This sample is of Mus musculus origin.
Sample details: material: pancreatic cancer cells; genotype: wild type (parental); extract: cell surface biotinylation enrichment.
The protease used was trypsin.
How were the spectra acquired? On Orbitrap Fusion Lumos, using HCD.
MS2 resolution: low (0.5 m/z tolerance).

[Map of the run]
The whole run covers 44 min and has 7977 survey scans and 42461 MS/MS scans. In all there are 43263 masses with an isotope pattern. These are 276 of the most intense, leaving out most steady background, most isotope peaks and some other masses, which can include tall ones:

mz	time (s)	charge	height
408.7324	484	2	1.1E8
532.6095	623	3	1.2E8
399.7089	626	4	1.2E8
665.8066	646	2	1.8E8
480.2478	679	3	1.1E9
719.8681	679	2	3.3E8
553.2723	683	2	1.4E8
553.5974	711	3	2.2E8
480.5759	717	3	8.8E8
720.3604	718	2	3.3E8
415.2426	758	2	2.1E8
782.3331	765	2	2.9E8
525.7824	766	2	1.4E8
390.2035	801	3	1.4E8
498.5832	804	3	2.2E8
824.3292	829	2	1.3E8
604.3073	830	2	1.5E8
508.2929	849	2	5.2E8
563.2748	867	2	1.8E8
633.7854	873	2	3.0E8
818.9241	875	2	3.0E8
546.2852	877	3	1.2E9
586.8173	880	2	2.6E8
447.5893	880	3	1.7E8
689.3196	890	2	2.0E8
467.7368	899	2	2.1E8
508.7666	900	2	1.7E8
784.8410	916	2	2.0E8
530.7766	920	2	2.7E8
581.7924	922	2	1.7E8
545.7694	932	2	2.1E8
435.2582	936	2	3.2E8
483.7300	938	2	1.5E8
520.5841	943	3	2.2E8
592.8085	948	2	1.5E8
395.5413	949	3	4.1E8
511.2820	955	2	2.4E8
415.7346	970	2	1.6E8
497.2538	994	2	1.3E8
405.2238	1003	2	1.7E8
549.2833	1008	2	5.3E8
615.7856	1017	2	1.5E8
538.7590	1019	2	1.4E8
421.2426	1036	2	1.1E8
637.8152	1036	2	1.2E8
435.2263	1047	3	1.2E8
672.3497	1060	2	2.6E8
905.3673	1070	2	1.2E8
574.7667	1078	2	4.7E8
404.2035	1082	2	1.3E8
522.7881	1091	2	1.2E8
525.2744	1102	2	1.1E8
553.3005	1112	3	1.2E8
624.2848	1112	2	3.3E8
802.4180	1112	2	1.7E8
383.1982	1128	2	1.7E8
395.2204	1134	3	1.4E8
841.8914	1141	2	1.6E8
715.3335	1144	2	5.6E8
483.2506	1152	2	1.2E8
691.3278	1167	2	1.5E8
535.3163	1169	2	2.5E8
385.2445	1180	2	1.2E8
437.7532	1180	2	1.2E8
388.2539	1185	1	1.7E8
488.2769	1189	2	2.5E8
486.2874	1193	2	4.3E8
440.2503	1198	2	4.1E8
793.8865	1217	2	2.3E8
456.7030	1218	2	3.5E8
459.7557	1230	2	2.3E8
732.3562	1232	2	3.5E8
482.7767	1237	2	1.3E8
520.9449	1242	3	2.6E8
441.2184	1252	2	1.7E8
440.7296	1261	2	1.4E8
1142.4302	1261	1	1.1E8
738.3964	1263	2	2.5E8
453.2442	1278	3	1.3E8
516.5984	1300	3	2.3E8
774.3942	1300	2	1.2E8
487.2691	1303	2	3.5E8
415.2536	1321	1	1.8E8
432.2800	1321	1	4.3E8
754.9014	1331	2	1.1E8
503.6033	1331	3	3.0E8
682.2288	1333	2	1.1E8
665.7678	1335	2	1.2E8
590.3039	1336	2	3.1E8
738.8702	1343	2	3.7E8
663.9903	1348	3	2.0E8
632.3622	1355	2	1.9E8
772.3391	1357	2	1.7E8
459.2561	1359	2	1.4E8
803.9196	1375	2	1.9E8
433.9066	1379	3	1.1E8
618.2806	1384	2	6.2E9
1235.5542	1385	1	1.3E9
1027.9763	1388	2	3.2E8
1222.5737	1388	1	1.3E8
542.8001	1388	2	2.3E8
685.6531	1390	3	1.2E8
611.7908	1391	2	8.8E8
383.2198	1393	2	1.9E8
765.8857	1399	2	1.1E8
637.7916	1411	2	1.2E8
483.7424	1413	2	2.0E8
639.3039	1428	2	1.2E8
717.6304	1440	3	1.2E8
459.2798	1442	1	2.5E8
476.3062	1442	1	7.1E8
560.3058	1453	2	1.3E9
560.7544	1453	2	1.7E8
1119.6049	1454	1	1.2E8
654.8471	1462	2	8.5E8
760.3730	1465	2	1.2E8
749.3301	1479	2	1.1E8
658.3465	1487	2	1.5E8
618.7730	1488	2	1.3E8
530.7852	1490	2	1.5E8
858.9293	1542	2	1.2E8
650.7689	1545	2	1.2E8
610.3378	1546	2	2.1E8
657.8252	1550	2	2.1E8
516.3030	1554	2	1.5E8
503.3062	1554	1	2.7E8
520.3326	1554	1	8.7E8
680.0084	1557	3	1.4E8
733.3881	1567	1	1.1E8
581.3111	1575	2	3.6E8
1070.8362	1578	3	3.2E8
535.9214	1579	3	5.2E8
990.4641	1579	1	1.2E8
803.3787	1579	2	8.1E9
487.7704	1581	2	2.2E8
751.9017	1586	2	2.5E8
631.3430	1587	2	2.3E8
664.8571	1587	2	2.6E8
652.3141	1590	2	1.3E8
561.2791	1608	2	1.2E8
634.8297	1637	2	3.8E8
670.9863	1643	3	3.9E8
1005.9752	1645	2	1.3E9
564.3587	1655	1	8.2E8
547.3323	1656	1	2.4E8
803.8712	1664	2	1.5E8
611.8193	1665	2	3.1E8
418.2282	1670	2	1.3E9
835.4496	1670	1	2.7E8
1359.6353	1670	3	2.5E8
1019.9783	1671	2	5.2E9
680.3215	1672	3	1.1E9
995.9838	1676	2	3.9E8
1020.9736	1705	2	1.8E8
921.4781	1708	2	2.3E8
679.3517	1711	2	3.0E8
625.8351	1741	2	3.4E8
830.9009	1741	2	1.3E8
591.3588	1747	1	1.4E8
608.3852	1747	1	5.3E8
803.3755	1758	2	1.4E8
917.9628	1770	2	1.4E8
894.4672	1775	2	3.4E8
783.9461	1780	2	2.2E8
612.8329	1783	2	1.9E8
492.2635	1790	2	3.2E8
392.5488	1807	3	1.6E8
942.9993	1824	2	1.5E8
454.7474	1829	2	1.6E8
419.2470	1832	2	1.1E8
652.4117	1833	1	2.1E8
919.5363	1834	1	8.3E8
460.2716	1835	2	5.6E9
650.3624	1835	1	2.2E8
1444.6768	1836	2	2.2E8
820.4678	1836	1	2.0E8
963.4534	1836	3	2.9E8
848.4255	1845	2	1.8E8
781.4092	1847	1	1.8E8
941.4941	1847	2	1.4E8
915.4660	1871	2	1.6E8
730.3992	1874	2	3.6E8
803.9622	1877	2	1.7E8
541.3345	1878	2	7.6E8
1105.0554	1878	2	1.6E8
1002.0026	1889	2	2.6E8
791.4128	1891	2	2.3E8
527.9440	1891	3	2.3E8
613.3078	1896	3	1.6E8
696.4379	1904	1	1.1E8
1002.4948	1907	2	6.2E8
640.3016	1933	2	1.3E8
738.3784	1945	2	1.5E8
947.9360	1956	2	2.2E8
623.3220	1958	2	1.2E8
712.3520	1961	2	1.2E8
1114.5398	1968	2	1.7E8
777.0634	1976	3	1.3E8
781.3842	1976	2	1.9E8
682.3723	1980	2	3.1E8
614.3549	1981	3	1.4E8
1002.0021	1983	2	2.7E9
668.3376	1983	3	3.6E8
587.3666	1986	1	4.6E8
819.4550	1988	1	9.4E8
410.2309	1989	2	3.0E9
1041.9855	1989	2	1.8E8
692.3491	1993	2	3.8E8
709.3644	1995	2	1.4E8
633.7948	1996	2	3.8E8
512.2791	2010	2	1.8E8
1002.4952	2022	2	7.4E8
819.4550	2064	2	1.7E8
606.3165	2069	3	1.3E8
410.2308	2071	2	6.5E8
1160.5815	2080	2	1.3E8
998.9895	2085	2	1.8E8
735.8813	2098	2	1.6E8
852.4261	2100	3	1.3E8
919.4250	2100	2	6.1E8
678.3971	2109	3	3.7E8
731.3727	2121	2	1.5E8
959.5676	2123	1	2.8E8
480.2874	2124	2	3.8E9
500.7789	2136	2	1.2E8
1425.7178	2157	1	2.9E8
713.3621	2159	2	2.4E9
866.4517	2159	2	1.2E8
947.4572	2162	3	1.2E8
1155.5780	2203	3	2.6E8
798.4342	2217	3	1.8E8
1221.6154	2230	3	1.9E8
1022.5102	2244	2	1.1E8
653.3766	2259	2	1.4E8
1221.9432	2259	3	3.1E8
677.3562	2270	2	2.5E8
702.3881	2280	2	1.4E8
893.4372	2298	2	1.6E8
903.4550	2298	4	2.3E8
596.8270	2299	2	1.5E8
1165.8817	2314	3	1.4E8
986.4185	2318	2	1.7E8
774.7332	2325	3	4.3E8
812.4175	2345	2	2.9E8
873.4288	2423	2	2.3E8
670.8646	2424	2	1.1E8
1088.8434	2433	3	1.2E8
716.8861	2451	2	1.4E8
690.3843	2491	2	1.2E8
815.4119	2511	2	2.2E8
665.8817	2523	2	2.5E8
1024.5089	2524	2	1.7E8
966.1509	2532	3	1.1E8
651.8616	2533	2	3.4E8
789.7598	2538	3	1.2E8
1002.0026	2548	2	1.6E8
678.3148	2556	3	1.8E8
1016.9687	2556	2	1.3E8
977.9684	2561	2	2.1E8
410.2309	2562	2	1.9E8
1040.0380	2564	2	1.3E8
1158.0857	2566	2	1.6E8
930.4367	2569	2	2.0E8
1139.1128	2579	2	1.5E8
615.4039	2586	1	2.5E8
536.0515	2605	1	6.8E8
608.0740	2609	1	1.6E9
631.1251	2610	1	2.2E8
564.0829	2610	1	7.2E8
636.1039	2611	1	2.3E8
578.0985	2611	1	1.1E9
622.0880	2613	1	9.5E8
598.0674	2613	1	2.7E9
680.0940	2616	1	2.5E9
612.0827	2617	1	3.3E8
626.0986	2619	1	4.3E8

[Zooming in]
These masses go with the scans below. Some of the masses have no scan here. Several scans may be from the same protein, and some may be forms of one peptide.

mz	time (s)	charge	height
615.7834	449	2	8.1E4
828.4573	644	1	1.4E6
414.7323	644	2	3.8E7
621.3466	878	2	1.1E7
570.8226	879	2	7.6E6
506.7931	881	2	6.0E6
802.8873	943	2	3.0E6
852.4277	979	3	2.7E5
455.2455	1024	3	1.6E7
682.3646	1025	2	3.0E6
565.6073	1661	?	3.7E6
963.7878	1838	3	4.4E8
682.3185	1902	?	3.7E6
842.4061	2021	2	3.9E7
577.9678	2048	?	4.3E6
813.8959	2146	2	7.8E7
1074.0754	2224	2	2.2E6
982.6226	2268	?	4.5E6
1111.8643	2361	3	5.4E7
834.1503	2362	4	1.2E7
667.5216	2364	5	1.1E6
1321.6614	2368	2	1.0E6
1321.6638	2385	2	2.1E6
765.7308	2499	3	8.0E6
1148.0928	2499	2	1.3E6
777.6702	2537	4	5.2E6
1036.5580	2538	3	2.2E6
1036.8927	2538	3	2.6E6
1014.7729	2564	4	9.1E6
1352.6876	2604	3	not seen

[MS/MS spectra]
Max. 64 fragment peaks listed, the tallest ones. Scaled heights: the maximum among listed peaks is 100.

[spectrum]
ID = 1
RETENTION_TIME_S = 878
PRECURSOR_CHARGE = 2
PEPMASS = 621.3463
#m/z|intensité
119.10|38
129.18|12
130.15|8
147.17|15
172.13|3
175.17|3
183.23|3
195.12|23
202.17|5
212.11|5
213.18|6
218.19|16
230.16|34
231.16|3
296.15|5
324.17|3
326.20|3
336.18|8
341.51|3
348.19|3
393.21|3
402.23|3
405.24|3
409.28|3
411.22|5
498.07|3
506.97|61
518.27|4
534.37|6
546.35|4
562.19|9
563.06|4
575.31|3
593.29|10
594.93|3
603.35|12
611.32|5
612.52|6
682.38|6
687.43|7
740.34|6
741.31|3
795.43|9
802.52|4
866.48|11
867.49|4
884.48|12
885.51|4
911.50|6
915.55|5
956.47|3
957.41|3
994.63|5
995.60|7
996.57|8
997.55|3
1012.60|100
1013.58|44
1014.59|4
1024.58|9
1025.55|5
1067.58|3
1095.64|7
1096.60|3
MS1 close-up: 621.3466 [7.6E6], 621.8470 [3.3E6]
Rank 1: TQPLDREAIAK (0.99)
From: Cadherin-1 (Cdh1, P09803)
Fragment matches: 1012.60 y9; 506.97 y9^2; 1013.58 y9 13C; 230.16 b2; 218.19 y2; 147.17 y1; 129.18 y1-H2O; 1024.58 b9; 996.57 a9; 687.43 y6; 1095.64 b10; 995.60 y9-NH3; 612.52 parent-H2O^2; 911.50 b8; 213.18 b2-NH3; 1025.55 b9 13C; 212.11 b2-H2O; 202.17 a2; 994.63 y9-H2O; 915.55 y8; 802.52 y7; 1096.60 b10 13C; 1067.58 a10; 402.23 y4

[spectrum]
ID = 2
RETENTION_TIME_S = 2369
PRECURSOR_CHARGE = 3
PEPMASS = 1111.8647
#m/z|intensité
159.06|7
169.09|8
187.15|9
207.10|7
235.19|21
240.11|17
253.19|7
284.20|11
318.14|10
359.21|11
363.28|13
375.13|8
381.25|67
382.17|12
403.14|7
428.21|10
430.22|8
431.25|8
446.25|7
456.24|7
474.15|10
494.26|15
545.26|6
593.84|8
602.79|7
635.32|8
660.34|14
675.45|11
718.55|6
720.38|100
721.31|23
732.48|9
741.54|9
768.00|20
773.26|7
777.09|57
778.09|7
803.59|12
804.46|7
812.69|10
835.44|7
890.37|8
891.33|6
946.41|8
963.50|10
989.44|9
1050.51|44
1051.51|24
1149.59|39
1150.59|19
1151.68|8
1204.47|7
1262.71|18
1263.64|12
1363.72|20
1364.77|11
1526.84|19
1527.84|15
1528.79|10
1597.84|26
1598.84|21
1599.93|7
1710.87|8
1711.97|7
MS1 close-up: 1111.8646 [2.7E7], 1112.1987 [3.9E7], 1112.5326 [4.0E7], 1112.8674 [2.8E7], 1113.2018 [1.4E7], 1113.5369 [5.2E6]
Rank 1: VSATDADDDVNTYNAAIAYTIVSQDPELPHK (0.99)
From: Cadherin-1 (Cdh1, P09803)
Fragment matches: 720.38 y6; 381.25 y3; 777.09 b15^2; 1050.51 y9; 1149.59 y10; 1597.84 y14; 1051.51 y9 13C; 721.31 y6 13C; 1598.84 y14 13C; 768.00 b15-H2O^2; 1363.72 y12; 1150.59 y10 13C; 1526.84 y13; 1262.71 y11; 240.11 b3-H2O; 1527.84 y13 13C; 494.26 y4; 660.34 b7; 363.28 y3-H2O; 1263.64 y11 13C; 382.17 y3 13C; 803.59 b16-H2O^2; 284.20 y2; 1364.77 y12 13C; 359.21 b4; 963.50 y8; 474.15 b5; 812.69 b16^2; 187.15 b2; 989.44 b10; 741.54 b14^2; 169.09 b2-H2O; 890.37 b9; 946.41 y8-NH3; 1710.87 y15; 456.24 b5-H2O; 602.79 b12^2; 159.06 a2; 835.44 y7; 1711.97 y15 13C; 1204.47 b12; 446.25 a5; 545.26 b6

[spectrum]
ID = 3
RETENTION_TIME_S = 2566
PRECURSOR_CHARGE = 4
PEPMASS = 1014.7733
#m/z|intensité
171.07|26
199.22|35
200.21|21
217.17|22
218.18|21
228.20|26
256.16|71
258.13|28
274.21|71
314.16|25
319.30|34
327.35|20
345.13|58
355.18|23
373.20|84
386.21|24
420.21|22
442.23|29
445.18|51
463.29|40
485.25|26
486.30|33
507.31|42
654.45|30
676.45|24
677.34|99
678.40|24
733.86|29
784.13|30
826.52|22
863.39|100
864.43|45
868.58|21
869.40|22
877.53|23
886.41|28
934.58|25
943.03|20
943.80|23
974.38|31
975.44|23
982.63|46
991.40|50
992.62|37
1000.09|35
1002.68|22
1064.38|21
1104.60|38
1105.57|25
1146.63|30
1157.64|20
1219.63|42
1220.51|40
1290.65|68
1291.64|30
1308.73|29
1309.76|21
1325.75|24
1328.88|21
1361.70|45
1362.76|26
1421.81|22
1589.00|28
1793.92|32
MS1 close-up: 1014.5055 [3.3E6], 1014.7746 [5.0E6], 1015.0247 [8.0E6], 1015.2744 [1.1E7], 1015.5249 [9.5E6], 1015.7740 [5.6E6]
Rank 1: DTGVISVLTSGLDRESYPTYTLVVQAADLQGEGLSTTAK (0.90)
From: Cadherin-1 (Cdh1, P09803)
Fragment matches: 863.39 y9; 677.34 y7; 373.20 b4; 274.21 b3; 1290.65 y13; 991.40 y10; 864.43 y9 13C; 1361.70 y14; 1219.63 y12; 507.31 y5; 1220.51 y12 13C; 1104.60 y11; 319.30 y3; 486.30 b5; 1793.92 b17; 1291.64 y13 13C; 654.45 b7-H2O; 886.41 b9; 1362.76 y14 13C; 1105.57 y11 13C; 678.40 y7 13C; 355.18 b4-H2O; 420.21 y4; 217.17 b2; 868.58 b9-H2O; 218.18 y2

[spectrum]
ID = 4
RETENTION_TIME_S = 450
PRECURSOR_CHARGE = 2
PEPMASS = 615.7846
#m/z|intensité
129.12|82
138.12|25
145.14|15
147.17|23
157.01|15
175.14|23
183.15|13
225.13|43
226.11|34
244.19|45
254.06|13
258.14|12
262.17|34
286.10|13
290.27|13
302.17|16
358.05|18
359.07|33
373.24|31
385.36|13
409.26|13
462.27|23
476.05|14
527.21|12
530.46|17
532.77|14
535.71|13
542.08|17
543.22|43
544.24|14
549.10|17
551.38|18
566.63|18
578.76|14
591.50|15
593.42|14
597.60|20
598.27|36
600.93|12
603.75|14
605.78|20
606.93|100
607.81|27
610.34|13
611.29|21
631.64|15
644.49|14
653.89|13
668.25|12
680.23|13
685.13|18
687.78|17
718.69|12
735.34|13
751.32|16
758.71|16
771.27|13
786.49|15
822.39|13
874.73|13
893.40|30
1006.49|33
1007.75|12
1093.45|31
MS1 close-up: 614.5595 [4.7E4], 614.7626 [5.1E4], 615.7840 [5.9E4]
Rank 1: HSLASDSAAEDK (0.99)
From: Nucleoporin NUP188 (Nup188, Q6ZQH8)
Fragment matches: 606.93 parent-H2O^2; 129.12 y1-H2O; 244.19 y2-H2O; 225.13 b2; 543.22 b11^2; 262.17 y2; 1006.49 y10; 1093.45 y11; 373.24 y3-H2O; 893.40 y9; 462.27 y4; 147.17 y1; 611.29 b6; 751.32 b8-H2O; 680.23 b7-H2O; 735.34 y7; 409.26 b4; 822.39 y8; 385.36 b8^2

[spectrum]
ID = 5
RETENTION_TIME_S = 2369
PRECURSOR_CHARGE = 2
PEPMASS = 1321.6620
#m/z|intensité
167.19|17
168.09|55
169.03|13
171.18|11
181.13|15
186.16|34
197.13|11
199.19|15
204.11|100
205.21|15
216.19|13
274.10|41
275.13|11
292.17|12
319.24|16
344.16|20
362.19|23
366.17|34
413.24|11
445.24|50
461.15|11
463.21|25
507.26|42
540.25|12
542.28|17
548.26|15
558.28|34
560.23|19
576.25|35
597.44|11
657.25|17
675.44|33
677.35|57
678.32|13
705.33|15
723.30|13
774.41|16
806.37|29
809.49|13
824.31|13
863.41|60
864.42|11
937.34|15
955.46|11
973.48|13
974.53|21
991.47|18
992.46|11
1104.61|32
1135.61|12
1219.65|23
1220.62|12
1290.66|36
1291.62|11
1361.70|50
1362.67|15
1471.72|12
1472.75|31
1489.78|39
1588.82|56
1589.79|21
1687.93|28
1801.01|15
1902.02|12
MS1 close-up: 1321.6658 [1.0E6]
Compared with scan 3, this peptide measures about 1413.75 Da lighter. Shared peaks include that scan's y5, y7, y9, y10, y11, y12, y13 and y14.
Rank 1: ESYPTYTLVVQAADLQGEGLSTTAK (0.99)
From: Cadherin-1 (Cdh1, P09803)
Fragment matches: 863.41 y9; 677.35 y7; 1588.82 y16; 1361.70 y14; 507.26 y5; 1489.78 y15; 1290.66 y13; 1104.61 y11; 1472.75 y15-NH3; 806.37 y8; 1687.93 y17; 1219.65 y12; 362.19 b3-H2O; 974.53 y10-NH3; 1589.79 y16 13C; 560.23 b5-H2O; 991.47 y10; 319.24 y3; 1362.67 y14 13C; 937.34 b8-H2O; 199.19 b2-H2O; 1801.01 y18; 973.48 y10-H2O; 824.31 b7-H2O; 723.30 b6-H2O; 678.32 y7 13C; 1135.61 b10-H2O; 1902.02 y19; 1471.72 y15-H2O; 1220.62 y12 13C; 864.42 y9 13C; 992.46 y10 13C; 1291.62 y13 13C; 955.46 b8

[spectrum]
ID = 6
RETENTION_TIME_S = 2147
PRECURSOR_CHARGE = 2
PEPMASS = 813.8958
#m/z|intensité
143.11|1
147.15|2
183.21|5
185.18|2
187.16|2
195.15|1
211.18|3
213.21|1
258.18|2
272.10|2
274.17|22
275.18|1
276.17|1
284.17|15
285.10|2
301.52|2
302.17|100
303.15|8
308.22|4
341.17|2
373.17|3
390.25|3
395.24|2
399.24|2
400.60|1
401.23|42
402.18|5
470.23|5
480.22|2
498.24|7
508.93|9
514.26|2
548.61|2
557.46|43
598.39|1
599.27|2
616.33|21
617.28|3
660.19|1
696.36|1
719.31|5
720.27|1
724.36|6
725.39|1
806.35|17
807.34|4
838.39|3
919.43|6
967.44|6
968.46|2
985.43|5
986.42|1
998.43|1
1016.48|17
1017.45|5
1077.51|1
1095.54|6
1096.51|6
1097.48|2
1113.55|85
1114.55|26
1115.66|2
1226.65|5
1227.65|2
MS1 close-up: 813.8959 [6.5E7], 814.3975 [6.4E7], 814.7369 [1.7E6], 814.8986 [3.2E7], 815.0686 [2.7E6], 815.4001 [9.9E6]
Rank 1: DWVIPPISCPENEK (0.99)
From: Cadherin-1 (Cdh1, P09803)
Fragment matches: 302.17 b2; 1113.55 y10; 557.46 y10^2; 401.23 b3; 1114.55 y10 13C; 274.17 a2; 616.33 y5; 806.35 y7; 1016.48 y9; 284.17 b2-H2O; 508.93 y9^2; 1096.51 y10-NH3; 919.43 y8; 1095.54 y10-H2O; 402.18 b3 13C; 719.31 y6; 1017.45 y9 13C; 1226.65 y11; 807.34 y7 13C; 617.28 y5 13C; 390.25 y3; 599.27 y5-NH3; 514.26 b4; 147.15 y1; 1227.65 y11 13C; 1097.48 y10-NH3 13C; 720.27 y6 13C

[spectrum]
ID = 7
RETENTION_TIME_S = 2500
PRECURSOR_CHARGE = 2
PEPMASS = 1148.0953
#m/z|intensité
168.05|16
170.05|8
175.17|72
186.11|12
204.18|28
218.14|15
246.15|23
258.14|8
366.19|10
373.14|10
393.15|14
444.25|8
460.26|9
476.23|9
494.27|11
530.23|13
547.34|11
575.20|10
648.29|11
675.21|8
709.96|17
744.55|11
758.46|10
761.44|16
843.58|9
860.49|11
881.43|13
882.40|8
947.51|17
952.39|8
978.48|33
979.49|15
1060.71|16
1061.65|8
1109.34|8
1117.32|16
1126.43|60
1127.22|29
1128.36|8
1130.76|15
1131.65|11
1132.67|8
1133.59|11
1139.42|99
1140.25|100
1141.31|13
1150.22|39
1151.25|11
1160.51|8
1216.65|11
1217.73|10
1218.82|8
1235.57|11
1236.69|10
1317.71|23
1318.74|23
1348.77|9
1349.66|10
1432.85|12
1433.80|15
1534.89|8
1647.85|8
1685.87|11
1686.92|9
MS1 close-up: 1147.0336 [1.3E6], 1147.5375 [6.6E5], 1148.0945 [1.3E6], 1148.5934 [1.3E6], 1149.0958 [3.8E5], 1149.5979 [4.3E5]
Rank 1: NMFTVNRDTGVISVLTSGLDR (0.99)
From: Cadherin-1 (Cdh1, P09803)
Fragment matches: 1139.42 parent-H2O^2; 175.17 y1; 978.48 b8; 1317.71 y13; 1318.74 y13 13C; 246.15 b2; 947.51 y9; 1060.71 y10; 761.44 y7; 979.49 b8 13C; 218.14 a2; 393.15 b3; 1432.85 y14; 648.29 y6; 1235.57 b11; 1216.65 y12; 494.27 b4; 860.49 y8; 1685.87 y16-NH3; 547.34 y5; 1236.69 b11 13C; 575.20 b5-H2O; 1217.73 y12 13C; 476.23 b4-H2O; 460.26 y4; 1686.92 y16-NH3 13C; 1348.77 b12; 1534.89 b14; 952.39 y18^2; 1647.85 b15; 675.21 b12^2

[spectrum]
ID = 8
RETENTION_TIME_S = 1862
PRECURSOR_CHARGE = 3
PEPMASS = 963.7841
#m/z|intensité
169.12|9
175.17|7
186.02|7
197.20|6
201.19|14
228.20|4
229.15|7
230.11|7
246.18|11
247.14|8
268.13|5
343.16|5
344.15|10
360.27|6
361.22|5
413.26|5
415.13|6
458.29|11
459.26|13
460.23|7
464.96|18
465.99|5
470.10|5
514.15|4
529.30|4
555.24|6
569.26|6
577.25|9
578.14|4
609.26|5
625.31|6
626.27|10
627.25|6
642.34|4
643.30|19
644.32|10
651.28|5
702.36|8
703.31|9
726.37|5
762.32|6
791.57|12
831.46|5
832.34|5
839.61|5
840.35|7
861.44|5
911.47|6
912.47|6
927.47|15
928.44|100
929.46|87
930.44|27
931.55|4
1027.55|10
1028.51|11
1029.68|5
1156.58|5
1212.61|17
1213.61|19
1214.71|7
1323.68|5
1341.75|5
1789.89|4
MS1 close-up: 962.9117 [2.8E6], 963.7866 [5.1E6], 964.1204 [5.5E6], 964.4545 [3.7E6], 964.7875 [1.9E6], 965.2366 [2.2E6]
Rank 1: DINDNAPVFNPSTYQGQVPEN[Deamidated]EVNAR (0.40) or DINDNAPVFNPSTYQGQVPENEVN[Deamidated]AR (0.25) or DINDNAPVFNPSTYQGQ[Deamidated]VPENEVNAR (0.15)
The peaks do not settle the modification site.
From: Cadherin-1 (Cdh1, P09803), if the peptide is right
Fragment matches (first sequence): 929.46 y8; 930.44 y8 13C; 643.30 b6; 1213.61 y11; 201.19 a2; 459.26 y4; 246.18 y2; 1028.51 y9; 458.29 b4; 644.32 b6 13C; 626.27 b6-NH3; 703.31 y6; 175.17 y1; 1214.71 y11 13C; 625.31 b6-H2O; 911.47 y8-H2O; 555.24 b5-NH3; 360.27 y3; 832.34 y7; 1156.58 y10; 1341.75 y12; 1323.68 y12-H2O; 1789.89 y16; 228.20 y2-H2O

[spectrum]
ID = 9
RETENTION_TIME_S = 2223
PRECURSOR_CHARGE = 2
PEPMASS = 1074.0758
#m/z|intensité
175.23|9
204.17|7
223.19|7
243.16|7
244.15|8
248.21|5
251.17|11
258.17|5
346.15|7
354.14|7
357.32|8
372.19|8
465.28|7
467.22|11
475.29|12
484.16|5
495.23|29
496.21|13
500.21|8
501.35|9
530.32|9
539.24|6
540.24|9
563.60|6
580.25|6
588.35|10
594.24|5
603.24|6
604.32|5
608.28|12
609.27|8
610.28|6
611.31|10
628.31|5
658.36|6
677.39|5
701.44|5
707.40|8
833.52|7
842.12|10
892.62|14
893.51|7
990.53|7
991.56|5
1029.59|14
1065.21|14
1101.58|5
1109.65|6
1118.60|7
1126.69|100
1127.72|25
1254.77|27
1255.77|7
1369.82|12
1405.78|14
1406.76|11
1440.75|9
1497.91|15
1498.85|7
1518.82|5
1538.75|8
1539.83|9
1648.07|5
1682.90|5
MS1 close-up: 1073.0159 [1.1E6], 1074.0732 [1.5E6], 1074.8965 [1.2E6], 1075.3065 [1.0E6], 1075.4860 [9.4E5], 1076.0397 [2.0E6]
Rank 1: YSITGQGADKPPVGVFIIER (0.99)
From: Cadherin-1 (Cdh1, P09803)
Fragment matches: 1126.69 y10; 1254.77 y11; 1127.72 y10 13C; 1497.91 y14; 1065.21 parent-H2O^2; 1029.59 y9; 892.62 y17^2; 1369.82 y12; 608.28 b12^2; 251.17 b2; 842.12 y16^2; 1440.75 y13; 175.23 y1; 530.32 y4; 707.40 b7; 1255.77 y11 13C; 465.28 b4; 833.52 y7; 1498.85 y14 13C; 1118.60 b11; 223.19 a2; 346.15 b3-H2O; 1109.65 y10-NH3; 677.39 y5; 1101.58 b11-NH3; 1682.90 y16

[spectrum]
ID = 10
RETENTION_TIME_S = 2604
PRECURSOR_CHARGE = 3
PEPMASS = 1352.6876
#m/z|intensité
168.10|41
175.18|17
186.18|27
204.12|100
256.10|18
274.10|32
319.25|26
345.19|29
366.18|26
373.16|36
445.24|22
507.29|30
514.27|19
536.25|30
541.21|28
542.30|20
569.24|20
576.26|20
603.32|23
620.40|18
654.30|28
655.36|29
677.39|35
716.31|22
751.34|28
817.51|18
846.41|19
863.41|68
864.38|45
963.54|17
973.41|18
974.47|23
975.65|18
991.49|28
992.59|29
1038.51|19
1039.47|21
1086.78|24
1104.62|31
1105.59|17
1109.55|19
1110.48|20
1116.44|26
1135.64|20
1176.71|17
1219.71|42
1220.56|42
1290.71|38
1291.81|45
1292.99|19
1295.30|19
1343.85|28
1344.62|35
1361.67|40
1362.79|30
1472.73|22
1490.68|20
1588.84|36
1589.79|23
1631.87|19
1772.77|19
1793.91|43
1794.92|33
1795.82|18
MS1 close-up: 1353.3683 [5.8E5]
Same neutral mass as scan 3, at another charge. Shared peaks include that scan's y5, y7, y9, y10, y11, y12, y13 and y14.
Rank 1: DTGVISVLTSGLDRESYPTYTLVVQAADLQGEGLSTTAK (0.90)
From: Cadherin-1 (Cdh1, P09803)
Fragment matches: 863.41 y9; 864.38 y9 13C; 1793.91 b17; 1219.71 y12; 1361.67 y14; 1290.71 y13; 1588.84 y16; 373.16 b4; 677.39 y7; 1794.92 b17 13C; 274.10 b3; 1104.62 y11; 1362.79 y14 13C; 507.29 y5; 345.19 a4; 991.49 y10; 654.30 b7-H2O; 319.25 y3; 974.47 y10-NH3; 603.32 y6-NH3; 1589.79 y16 13C; 1472.73 y15-NH3; 846.41 y9-NH3; 975.65 y10-NH3 13C; 620.40 y6; 973.41 b10 or y10-H2O; 256.10 b3-H2O; 1105.59 y11 13C

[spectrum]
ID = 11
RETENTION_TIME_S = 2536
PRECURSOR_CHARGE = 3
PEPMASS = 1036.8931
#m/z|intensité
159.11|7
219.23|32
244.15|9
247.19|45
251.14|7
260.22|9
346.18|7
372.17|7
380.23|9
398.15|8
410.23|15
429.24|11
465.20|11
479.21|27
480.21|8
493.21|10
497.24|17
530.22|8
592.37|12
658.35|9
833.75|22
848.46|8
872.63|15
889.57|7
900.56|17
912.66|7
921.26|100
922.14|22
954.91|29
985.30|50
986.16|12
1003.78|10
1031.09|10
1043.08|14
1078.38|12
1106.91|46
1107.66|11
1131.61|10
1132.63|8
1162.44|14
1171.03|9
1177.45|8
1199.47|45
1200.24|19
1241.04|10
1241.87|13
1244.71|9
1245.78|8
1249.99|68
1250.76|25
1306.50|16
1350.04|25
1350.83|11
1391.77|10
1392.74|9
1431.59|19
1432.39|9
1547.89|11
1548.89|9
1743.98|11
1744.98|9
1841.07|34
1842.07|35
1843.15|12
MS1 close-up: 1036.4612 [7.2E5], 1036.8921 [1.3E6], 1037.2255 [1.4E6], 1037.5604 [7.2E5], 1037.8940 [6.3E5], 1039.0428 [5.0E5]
Rank 1: VFYSITGQGADKPPVGVFIIERETGWLK selected as M+1 (0.95)
From: Cadherin-1 (Cdh1, P09803)
Fragment matches: 921.26 y16^2; 1249.99 y23^2; 985.30 y17^2; 1106.91 y20^2; 1199.47 y22^2; 247.19 b2; 1842.07 y16 13C; 1841.07 y16; 219.23 a2; 954.91 y26^3; 479.21 b4-H2O; 1350.04 y25^2; 833.75 y23^3; 1431.59 y26^2; 900.56 y25^3; 497.24 b4; 1306.50 y24^2; 872.63 y15^2; 410.23 b3; 1043.08 y18^2; 592.37 b5-H2O; 1078.38 y19^2; 1547.89 y13; 1743.98 y15; 429.24 y3-NH3; 1003.78 y27^3; 1391.77 y11; 1131.61 y9; 260.22 y2; 1244.71 y10; 1171.03 y21^2; 1548.89 y13 13C; 1744.98 y15 13C; 1392.74 y11 13C; 480.21 b4-H2O 13C; 1245.78 y10 13C; 1132.63 y9 13C; 889.57 y7; 159.11 immonium W

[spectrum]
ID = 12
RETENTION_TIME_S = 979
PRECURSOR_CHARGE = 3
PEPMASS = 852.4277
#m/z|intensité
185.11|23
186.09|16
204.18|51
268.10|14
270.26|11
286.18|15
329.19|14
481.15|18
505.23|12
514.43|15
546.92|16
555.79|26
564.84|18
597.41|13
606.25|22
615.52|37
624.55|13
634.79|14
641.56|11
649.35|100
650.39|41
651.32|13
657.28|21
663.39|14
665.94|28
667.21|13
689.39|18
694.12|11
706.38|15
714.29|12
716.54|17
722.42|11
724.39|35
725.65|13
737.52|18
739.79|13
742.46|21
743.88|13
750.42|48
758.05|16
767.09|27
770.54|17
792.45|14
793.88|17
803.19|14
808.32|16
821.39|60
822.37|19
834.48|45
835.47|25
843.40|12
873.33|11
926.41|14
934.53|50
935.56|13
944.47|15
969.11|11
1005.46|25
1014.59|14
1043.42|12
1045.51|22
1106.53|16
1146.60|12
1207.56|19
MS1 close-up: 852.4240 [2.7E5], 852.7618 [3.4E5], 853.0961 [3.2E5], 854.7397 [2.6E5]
Rank 1: AQRPSTTTTTTTTTTALATPAGCSSK (0.99)
From: Nucleoporin NUP188 (Nup188, Q6ZQH8)
Fragment matches: 649.35 y7; 821.39 y9; 934.53 y10; 750.42 y8; 650.39 y7 13C; 724.39 b7-H2O; 665.94 b13-H2O^2; 767.09 b15-H2O^2; 1005.46 y11; 1045.51 b10; 742.46 b7; 822.37 y9 13C; 1207.56 y13; 481.15 y5; 716.54 b14-H2O^2; 1106.53 y12; 944.47 b9; 926.41 b9-H2O; 935.56 y10 13C; 624.55 b12^2; 725.65 b14^2; 1146.60 b11; 843.40 b8

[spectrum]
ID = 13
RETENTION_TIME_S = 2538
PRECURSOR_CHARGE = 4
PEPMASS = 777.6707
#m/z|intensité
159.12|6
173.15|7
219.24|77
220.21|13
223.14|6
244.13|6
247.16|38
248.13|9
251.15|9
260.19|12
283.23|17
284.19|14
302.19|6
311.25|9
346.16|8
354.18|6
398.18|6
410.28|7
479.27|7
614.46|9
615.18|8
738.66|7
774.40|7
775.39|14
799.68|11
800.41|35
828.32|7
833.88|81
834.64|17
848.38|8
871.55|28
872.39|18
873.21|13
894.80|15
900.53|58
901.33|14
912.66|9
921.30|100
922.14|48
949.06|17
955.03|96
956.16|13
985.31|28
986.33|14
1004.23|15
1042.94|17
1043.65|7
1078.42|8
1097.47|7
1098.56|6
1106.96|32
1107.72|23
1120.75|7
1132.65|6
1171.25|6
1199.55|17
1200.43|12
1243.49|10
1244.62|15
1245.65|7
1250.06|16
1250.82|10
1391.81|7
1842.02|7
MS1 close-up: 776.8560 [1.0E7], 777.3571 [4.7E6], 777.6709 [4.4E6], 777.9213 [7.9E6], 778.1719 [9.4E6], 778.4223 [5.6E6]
Rank 1: VFYSITGQGADKPPVGVFIIERETGWLK (0.99)
From: Cadherin-1 (Cdh1, P09803)
Fragment matches: 921.30 y16^2; 833.88 y23^3; 219.24 a2; 900.53 y25^3; 247.16 b2; 1106.96 y20^2; 871.55 y7-H2O or y24^3; 985.31 y17^2; 1199.55 y22^2; 1042.94 y18^2; 1250.06 y23^2; 1244.62 y10; 260.19 y2; 614.46 y16^3; 1078.42 y19^2; 1391.81 y11; 1097.47 y20-H2O^2; 1245.65 y10 13C; 479.27 b4-H2O; 774.40 y13^2; 410.28 b3; 159.12 immonium W

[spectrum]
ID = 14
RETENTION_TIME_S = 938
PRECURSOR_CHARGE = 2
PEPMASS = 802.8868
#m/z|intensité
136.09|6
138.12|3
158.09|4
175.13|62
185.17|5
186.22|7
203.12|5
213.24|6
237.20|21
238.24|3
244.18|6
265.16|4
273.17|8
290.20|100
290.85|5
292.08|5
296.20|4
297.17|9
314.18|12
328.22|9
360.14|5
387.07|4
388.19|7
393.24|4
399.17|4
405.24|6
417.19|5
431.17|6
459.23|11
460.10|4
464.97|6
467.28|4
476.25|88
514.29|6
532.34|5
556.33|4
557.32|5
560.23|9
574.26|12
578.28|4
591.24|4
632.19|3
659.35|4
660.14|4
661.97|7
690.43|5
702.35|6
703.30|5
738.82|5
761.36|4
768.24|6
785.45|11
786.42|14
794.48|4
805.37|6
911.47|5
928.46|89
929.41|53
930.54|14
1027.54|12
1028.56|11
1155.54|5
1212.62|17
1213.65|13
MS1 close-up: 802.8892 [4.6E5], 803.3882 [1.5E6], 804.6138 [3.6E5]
Rank 1: TYQGQVPENEVNAR (0.99)
From: Cadherin-1 (Cdh1, P09803)
Fragment matches: 928.46 y8; 175.13 y1; 929.41 y8 13C; 237.20 a2; 1212.62 y11; 1213.65 y11 13C; 1027.54 y9; 459.23 y4; 560.23 b5-H2O; 702.35 y6; 136.09 immonium Y; 514.29 y9^2; 911.47 y8-NH3; 1155.54 y10; 360.14 y3; 393.24 b3; 265.16 b2; 158.09 y1-NH3; 659.35 b6-H2O; 578.28 b5; 460.10 y4 13C

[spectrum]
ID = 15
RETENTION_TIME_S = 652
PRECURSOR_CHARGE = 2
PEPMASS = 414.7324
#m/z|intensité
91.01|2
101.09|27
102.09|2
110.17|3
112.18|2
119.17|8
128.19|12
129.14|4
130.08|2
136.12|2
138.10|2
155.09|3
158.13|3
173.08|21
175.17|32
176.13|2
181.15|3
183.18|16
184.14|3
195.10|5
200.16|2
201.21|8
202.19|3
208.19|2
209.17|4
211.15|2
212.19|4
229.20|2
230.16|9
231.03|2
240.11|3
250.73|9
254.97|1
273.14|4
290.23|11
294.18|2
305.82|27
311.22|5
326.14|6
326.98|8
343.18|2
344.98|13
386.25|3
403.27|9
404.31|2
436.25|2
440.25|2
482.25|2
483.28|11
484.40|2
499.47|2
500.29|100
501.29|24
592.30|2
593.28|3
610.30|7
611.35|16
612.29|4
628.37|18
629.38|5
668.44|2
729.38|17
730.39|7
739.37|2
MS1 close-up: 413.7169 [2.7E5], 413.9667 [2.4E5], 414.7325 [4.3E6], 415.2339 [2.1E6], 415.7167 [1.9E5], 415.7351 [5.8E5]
Rank 1: VTQPLDR (0.98)
From: Cadherin-1 (Cdh1, P09803)
Fragment matches: 500.29 y4; 175.17 y1; 305.82 y5-H2O^2; 501.29 y4 13C; 173.08 a2; 628.37 y5; 729.38 y6; 611.35 y5-NH3; 183.18 b2-H2O; 290.23 y2; 483.28 y4-NH3; 403.27 y3; 250.73 y4^2; 201.21 b2; 730.39 y6 13C; 610.30 y5-H2O; 629.38 y5 13C; 311.22 b3-H2O; 612.29 y5-NH3 13C; 273.14 y2-NH3; 386.25 y3-NH3; 158.13 y1-NH3; 404.31 y3 13C; 482.25 y4-H2O; 484.40 y4-NH3 13C

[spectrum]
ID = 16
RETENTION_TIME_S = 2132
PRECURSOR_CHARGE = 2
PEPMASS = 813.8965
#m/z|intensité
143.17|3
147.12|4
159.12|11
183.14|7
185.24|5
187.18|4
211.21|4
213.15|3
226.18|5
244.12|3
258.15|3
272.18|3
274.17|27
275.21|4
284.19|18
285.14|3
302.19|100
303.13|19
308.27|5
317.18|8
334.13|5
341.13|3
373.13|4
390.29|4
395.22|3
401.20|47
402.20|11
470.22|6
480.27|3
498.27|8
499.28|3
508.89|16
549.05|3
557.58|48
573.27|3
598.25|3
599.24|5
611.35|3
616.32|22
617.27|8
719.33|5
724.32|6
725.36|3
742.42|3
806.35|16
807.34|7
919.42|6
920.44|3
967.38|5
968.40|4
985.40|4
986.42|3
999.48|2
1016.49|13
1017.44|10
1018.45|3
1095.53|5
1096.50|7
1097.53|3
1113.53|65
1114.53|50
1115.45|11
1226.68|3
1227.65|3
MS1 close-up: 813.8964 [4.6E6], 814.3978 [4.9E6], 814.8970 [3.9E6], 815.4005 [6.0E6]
Same precursor as scan 6 and at about the same time. Shared peaks include scan 6's y6, y7, y8, y9, y9^2, y10, y10^2 and y11.
Rank 1: DWVIPPISCPENEK (0.99)
From: Cadherin-1 (Cdh1, P09803)
Fragment matches: 302.19 b2; 1113.53 y10; 1114.53 y10 13C; 557.58 y10^2; 401.20 b3; 274.17 a2; 616.32 y5; 284.19 b2-H2O; 508.89 y9^2; 806.35 y7; 1016.49 y9; 159.12 immonium W; 402.20 b3 13C; 1017.44 y9 13C; 617.27 y5 13C; 807.34 y7 13C; 1096.50 y10-NH3; 919.42 y8; 719.33 y6; 599.24 y5-NH3; 1095.53 y10-H2O; 390.29 y3; 147.12 y1; 1097.53 y10-NH3 13C; 1226.68 y11; 1227.65 y11 13C; 598.25 y5-H2O; 920.44 y8 13C; 258.15 y2-H2O; 611.35 b5; 999.48 y9-NH3

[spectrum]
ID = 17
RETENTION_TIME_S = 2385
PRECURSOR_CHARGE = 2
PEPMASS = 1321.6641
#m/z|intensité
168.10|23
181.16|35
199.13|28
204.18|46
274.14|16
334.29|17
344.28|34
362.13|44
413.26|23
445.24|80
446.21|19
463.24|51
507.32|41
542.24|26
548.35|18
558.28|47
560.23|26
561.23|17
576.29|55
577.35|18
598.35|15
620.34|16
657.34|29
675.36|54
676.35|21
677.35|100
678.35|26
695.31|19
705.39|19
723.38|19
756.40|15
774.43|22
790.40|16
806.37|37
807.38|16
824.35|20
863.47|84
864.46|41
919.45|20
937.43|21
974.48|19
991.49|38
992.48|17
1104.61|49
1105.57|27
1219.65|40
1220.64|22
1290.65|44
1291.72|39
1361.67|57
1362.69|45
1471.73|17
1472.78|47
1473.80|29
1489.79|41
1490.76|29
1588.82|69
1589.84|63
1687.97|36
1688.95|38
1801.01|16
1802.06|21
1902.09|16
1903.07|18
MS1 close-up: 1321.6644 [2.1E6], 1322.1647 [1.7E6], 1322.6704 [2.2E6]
Same precursor as scan 5 and at about the same time. Shared peaks include scan 5's y12, y13, y14, y15, y16, y17, y18 and y19.
Rank 1: ESYPTYTLVVQAADLQGEGLSTTAK (0.99)
From: Cadherin-1 (Cdh1, P09803)
Fragment matches: 677.35 y7; 863.47 y9; 1588.82 y16; 1589.84 y16 13C; 1361.67 y14; 1104.61 y11; 1472.78 y15-NH3; 1362.69 y14 13C; 362.13 b3-H2O; 1290.65 y13; 1489.79 y15; 507.32 y5; 864.46 y9 13C; 1219.65 y12; 1291.72 y13 13C; 1688.95 y17 13C; 991.49 y10; 806.37 y8; 1687.97 y17; 1473.80 y15-NH3 13C; 1490.76 y15 13C; 199.13 b2-H2O; 1105.57 y11 13C; 560.23 b5-H2O; 678.35 y7 13C; 1220.64 y12 13C; 1802.06 y18 13C; 937.43 b8-H2O; 824.35 b7-H2O; 974.48 y10-NH3; 723.38 b6-H2O; 1903.07 y19 13C; 992.48 y10 13C; 1471.73 y15-H2O; 1801.01 y18; 1902.09 y19; 620.34 y6; 807.38 y8 13C

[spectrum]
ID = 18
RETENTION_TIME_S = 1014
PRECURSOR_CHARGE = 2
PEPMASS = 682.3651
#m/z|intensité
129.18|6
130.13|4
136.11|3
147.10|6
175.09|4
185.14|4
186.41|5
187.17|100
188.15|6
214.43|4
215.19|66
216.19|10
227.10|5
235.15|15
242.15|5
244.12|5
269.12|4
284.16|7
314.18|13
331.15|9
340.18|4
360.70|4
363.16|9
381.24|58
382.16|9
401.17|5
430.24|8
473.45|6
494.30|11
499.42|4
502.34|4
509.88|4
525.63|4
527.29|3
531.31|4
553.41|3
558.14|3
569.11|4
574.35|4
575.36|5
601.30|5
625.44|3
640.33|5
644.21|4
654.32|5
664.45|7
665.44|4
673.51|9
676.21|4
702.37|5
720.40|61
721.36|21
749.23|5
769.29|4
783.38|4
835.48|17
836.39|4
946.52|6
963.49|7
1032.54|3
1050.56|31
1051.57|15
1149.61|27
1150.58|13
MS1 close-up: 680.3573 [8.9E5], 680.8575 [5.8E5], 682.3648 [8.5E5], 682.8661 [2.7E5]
Compared with scan 2, the neutral mass is about 1969.86 Da lighter. The peaks in common include scan 2's y2, y3, y4, y6, y7, y8, y9 and y10.
Rank 1: TIVSQDPELPHK (0.99)
From: Cadherin-1 (Cdh1, P09803)
Fragment matches: 187.17 a2; 215.19 b2; 720.40 y6; 381.24 y3; 1050.56 y9; 1149.61 y10; 721.36 y6 13C; 835.48 y7; 1051.57 y9 13C; 314.18 b3; 1150.58 y10 13C; 494.30 y4; 382.16 y3 13C; 363.16 y3-H2O; 673.51 parent-H2O^2; 284.16 y2; 963.49 y8; 129.18 y1-H2O; 147.10 y1; 946.52 y8-NH3; 401.17 b4; 702.37 y6-H2O; 575.36 y10^2; 836.39 y7 13C; 360.70 y6^2; 644.21 b6; 1032.54 y9-H2O

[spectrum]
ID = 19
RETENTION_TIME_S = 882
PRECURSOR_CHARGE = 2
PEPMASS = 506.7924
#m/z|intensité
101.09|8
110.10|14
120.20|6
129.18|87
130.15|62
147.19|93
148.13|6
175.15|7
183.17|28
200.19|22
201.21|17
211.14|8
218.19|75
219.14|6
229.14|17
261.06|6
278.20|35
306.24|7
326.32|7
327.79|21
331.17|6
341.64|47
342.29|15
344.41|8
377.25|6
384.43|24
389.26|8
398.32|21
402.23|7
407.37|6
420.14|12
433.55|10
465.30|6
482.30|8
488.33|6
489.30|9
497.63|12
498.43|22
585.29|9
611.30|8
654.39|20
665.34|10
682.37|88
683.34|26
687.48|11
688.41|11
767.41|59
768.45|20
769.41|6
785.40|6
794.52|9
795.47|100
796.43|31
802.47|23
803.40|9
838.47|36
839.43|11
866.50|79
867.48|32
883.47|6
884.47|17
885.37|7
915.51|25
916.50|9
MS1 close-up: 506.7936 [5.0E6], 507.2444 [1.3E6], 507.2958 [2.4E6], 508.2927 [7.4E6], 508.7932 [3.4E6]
Relative to scan 1, this peptide measures about 229.11 Da lighter. Shared peaks include that scan's y1, y2, y6, y7 and y8. Moved by the same mass: scan 1's b8 to 682.37 (b6 here), b9 to 795.47 (b7 here), b10 to 866.50 (b8 here).
Rank 1: PLDREAIAK (0.99)
From: Cadherin-1 (Cdh1, P09803)
Fragment matches: 795.47 b7; 147.19 y1; 682.37 b6; 129.18 y1-H2O; 866.50 b8; 218.19 y2; 341.64 b6^2; 867.48 b8 13C; 796.43 b7 13C; 183.17 a2; 683.34 b6 13C; 915.51 y8; 802.47 y7; 200.19 y2-H2O; 398.32 b7^2; 654.39 a6; 687.48 y6; 665.34 b6-NH3; 803.40 y7 13C; 916.50 y8 13C; 211.14 b2; 482.30 b4; 611.30 b5; 344.41 y6^2; 306.24 b5^2; 326.32 b3; 465.30 b4-NH3; 785.40 y7-NH3; 331.17 y3

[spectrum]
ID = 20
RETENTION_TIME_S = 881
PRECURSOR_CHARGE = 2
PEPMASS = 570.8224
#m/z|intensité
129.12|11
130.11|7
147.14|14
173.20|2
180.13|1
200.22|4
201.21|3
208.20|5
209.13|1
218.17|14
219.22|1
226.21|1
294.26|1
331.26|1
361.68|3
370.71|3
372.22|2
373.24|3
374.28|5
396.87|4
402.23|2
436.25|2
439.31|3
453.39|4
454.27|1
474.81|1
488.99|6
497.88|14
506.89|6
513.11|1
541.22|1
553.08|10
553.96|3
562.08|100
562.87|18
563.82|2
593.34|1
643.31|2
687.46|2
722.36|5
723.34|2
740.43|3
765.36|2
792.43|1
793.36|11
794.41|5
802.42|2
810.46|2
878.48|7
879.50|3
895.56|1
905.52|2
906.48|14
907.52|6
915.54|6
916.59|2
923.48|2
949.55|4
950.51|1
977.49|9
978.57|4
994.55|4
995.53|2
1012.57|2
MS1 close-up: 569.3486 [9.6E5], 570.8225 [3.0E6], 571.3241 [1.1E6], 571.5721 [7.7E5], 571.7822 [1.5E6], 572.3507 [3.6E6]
Compared with scan 1, the neutral mass is about 101.05 Da lighter. The two peak together, so the shorter may have broken off the longer in the ion source. Recurring here: scan 1's y1, y2, y4, y8, y9 and y9^2. Moved by the same mass: that scan's b9 to 923.48 (b8 here).
Rank 1: QPLDREAIAK (0.99)
From: Cadherin-1 (Cdh1, P09803)
Fragment matches: 562.08 parent-H2O^2; 497.88 b9^2 or y9-H2O^2; 906.48 b8-NH3; 218.17 y2; 147.14 y1; 793.36 b7-NH3; 129.12 y1-H2O; 977.49 b9-NH3; 506.89 y9^2; 915.54 y8; 907.52 b8-NH3 13C; 722.36 b6-NH3; 208.20 b2-H2O; 794.41 b7-NH3 13C; 978.57 b9-NH3 13C; 200.22 y2-H2O; 905.52 b8-H2O; 723.34 b6-NH3 13C; 1012.57 y9; 402.23 y4; 923.48 b8; 916.59 y8 13C

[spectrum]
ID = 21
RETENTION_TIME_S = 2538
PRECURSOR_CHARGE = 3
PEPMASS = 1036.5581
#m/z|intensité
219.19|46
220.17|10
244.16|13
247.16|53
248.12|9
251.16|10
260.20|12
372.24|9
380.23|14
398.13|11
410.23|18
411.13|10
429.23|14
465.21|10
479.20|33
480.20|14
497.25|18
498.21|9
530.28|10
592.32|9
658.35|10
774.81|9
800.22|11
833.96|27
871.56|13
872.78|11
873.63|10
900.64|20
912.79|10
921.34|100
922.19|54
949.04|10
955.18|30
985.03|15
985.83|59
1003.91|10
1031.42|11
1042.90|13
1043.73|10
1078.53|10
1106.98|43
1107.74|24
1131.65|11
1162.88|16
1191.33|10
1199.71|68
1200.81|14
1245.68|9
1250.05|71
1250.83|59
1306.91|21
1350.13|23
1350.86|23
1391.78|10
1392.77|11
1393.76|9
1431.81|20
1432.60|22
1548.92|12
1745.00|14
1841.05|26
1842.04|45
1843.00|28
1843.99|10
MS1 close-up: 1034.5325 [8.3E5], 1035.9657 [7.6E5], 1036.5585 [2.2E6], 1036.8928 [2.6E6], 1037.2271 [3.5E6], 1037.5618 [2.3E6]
Same neutral mass as scan 13, in a different charge state and at about the same time. The peaks in common include scan 13's y2, y11, y16^2, y17^2, y18^2, y19^2, y20^2 and y23^2.
Rank 1: VFYSITGQGADKPPVGVFIIERETGWLK (0.99)
From: Cadherin-1 (Cdh1, P09803)
Fragment matches: 921.34 y16^2; 1250.05 y23^2; 247.16 b2; 219.19 a2; 1106.98 y20^2; 479.20 b4-H2O; 1841.05 y16; 1350.13 y25^2; 410.23 b3; 497.25 b4; 985.03 y17^2; 429.23 y3-NH3; 480.20 b4-H2O 13C; 1042.90 y18^2; 871.56 y7-H2O or y24^3; 260.20 y2; 1131.65 y9; 1078.53 y19^2; 1391.78 y11; 1003.91 y27^3; 592.32 b5-H2O

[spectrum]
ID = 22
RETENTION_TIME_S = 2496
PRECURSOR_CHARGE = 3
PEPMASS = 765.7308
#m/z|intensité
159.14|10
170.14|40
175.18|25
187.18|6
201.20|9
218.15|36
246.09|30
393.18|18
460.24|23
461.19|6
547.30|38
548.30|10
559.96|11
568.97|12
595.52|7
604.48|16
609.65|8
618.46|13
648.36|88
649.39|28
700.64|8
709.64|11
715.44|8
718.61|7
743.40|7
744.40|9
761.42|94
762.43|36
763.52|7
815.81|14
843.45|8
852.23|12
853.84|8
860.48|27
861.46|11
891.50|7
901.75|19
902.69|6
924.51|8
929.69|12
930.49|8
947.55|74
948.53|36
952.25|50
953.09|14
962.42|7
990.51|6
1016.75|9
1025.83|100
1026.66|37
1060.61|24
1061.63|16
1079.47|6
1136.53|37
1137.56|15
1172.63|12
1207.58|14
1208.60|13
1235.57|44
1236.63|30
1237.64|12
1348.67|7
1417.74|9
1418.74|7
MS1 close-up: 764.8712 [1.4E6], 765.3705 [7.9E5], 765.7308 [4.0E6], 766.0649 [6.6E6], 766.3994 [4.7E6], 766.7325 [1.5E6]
The same neutral mass as scan 7, at another charge and at about the same time. Shared peaks include that scan's y4, y5, y6, y7, y8, y9, y10 and y18^2.
Rank 1: NMFTVNRDTGVISVLTSGLDR (0.99)
From: Cadherin-1 (Cdh1, P09803)
Fragment matches: 1025.83 y19^2; 761.42 y7; 648.36 y6; 947.55 y9; 952.25 y18^2; 1235.57 b11; 547.30 y5; 1136.53 b10; 762.43 y7 13C; 948.53 y9 13C; 218.15 a2; 1236.63 b11 13C; 246.09 b2; 649.39 y6 13C; 860.48 y8; 175.18 y1; 1060.61 y10; 460.24 y4; 901.75 y17^2; 393.18 b3; 1061.63 y10 13C; 1137.56 b10 13C; 618.46 b11^2; 568.97 b10^2; 852.23 y16^2; 559.96 b10-H2O^2; 861.46 y8 13C; 548.30 y5 13C; 1417.74 b13-H2O; 1016.75 y19-H2O^2; 744.40 y7-NH3; 718.61 b13^2; 1418.74 b13-H2O 13C; 743.40 y7-H2O; 1348.67 b12; 1079.47 b9; 461.19 y4 13C

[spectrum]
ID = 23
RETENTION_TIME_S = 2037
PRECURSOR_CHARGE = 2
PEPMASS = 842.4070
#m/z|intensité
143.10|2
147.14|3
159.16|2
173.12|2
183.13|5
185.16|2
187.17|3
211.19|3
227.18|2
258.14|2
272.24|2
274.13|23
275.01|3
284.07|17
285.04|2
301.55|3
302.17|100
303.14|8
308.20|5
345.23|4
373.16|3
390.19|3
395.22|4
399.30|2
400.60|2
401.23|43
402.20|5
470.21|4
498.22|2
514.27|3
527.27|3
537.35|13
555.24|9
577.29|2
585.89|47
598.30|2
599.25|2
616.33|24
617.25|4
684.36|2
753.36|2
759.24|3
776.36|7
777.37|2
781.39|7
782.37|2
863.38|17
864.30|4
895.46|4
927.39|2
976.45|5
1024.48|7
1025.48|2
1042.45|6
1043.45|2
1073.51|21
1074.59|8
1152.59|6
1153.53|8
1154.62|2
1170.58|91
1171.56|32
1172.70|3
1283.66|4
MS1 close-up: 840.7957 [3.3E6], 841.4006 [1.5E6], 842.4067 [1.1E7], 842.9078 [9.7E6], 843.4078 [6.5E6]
Relative to scan 16, this peptide measures about 57.02 Da heavier. The peaks in common include scan 16's b2 and b3. Shifted by that mass, divided by the ion's charge: that scan's y6 to 776.36 (y7 here), y7 to 863.38 (y8 here), y8 to 976.45 (y9 here), y9 to 1073.51 (y10 here), y9^2 to 537.35 (y10^2 here).
Rank 1: DWVIPPISCPENEKG (0.99)
From: Cadherin-1 (Cdh1, P09803)
Fragment matches: 302.17 b2; 1170.58 y11; 585.89 y11^2; 401.23 b3; 1171.56 y11 13C; 274.13 a2; 1073.51 y10; 863.38 y8; 284.07 b2-H2O; 537.35 y10^2; 1074.59 y10 13C; 1153.53 y11-NH3; 776.36 y7; 1152.59 y11-H2O; 402.20 b3 13C; 976.45 y9; 864.30 y8 13C; 1283.66 y12; 514.27 b4; 187.17 y2-NH3; 373.16 a3; 759.24 y7-NH3; 159.16 immonium W; 777.37 y7 13C; 1154.62 y11-NH3 13C

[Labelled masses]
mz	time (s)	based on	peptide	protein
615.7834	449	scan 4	HSLASDSAAEDK	Nup188
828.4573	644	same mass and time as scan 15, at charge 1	VTQPLDR	Cdh1
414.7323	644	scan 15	VTQPLDR	Cdh1
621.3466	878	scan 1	TQPLDREAIAK	Cdh1
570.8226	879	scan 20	QPLDREAIAK	Cdh1
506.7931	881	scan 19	PLDREAIAK	Cdh1
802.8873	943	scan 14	TYQGQVPENEVNAR	Cdh1
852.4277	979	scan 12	AQRPSTTTTTTTTTTALATPAGCSSK	Nup188
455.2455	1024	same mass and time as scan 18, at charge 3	TIVSQDPELPHK	Cdh1
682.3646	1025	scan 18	TIVSQDPELPHK	Cdh1
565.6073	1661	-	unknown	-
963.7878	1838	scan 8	DINDNAPVFNPSTYQGQVPEN[Deamidated]EVNAR (only a guess)	Cdh1, if the peptide is right
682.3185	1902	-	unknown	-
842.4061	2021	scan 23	DWVIPPISCPENEKG	Cdh1
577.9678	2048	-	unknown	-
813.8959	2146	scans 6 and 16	DWVIPPISCPENEK	Cdh1
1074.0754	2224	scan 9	YSITGQGADKPPVGVFIIER	Cdh1
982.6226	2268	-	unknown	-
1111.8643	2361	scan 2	VSATDADDDVNTYNAAIAYTIVSQDPELPHK	Cdh1
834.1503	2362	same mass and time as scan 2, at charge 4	VSATDADDDVNTYNAAIAYTIVSQDPELPHK	Cdh1
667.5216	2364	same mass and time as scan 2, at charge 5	VSATDADDDVNTYNAAIAYTIVSQDPELPHK	Cdh1
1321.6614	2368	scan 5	ESYPTYTLVVQAADLQGEGLSTTAK	Cdh1
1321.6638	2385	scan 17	ESYPTYTLVVQAADLQGEGLSTTAK	Cdh1
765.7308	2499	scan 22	NMFTVNRDTGVISVLTSGLDR	Cdh1
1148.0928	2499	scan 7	NMFTVNRDTGVISVLTSGLDR	Cdh1
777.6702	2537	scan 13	VFYSITGQGADKPPVGVFIIERETGWLK	Cdh1
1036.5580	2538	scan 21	VFYSITGQGADKPPVGVFIIERETGWLK	Cdh1
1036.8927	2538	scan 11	VFYSITGQGADKPPVGVFIIERETGWLK selected as M+1	Cdh1
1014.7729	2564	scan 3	DTGVISVLTSGLDRESYPTYTLVVQAADLQGEGLSTTAK	Cdh1
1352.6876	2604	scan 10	DTGVISVLTSGLDRESYPTYTLVVQAADLQGEGLSTTAK	Cdh1

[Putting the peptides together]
- Scans 1, 2, 3, 5, 6, 7, 9, 10, 11, 13, 14, 15, 16, 17, 18, 19, 20, 21, 22 and 23: 14 peptides of Cadherin-1 (Cdh1, P09803). These scans cover residues 157-171, 190-229, 286-362 and 381-394 of its 884 residues. Scan 8 may belong here too.
- Scans 4 and 12: 2 peptides of Nucleoporin NUP188 (Nup188, Q6ZQH8). These scans cover residues 1251-1262 and 1518-1543 of its 1759 residues.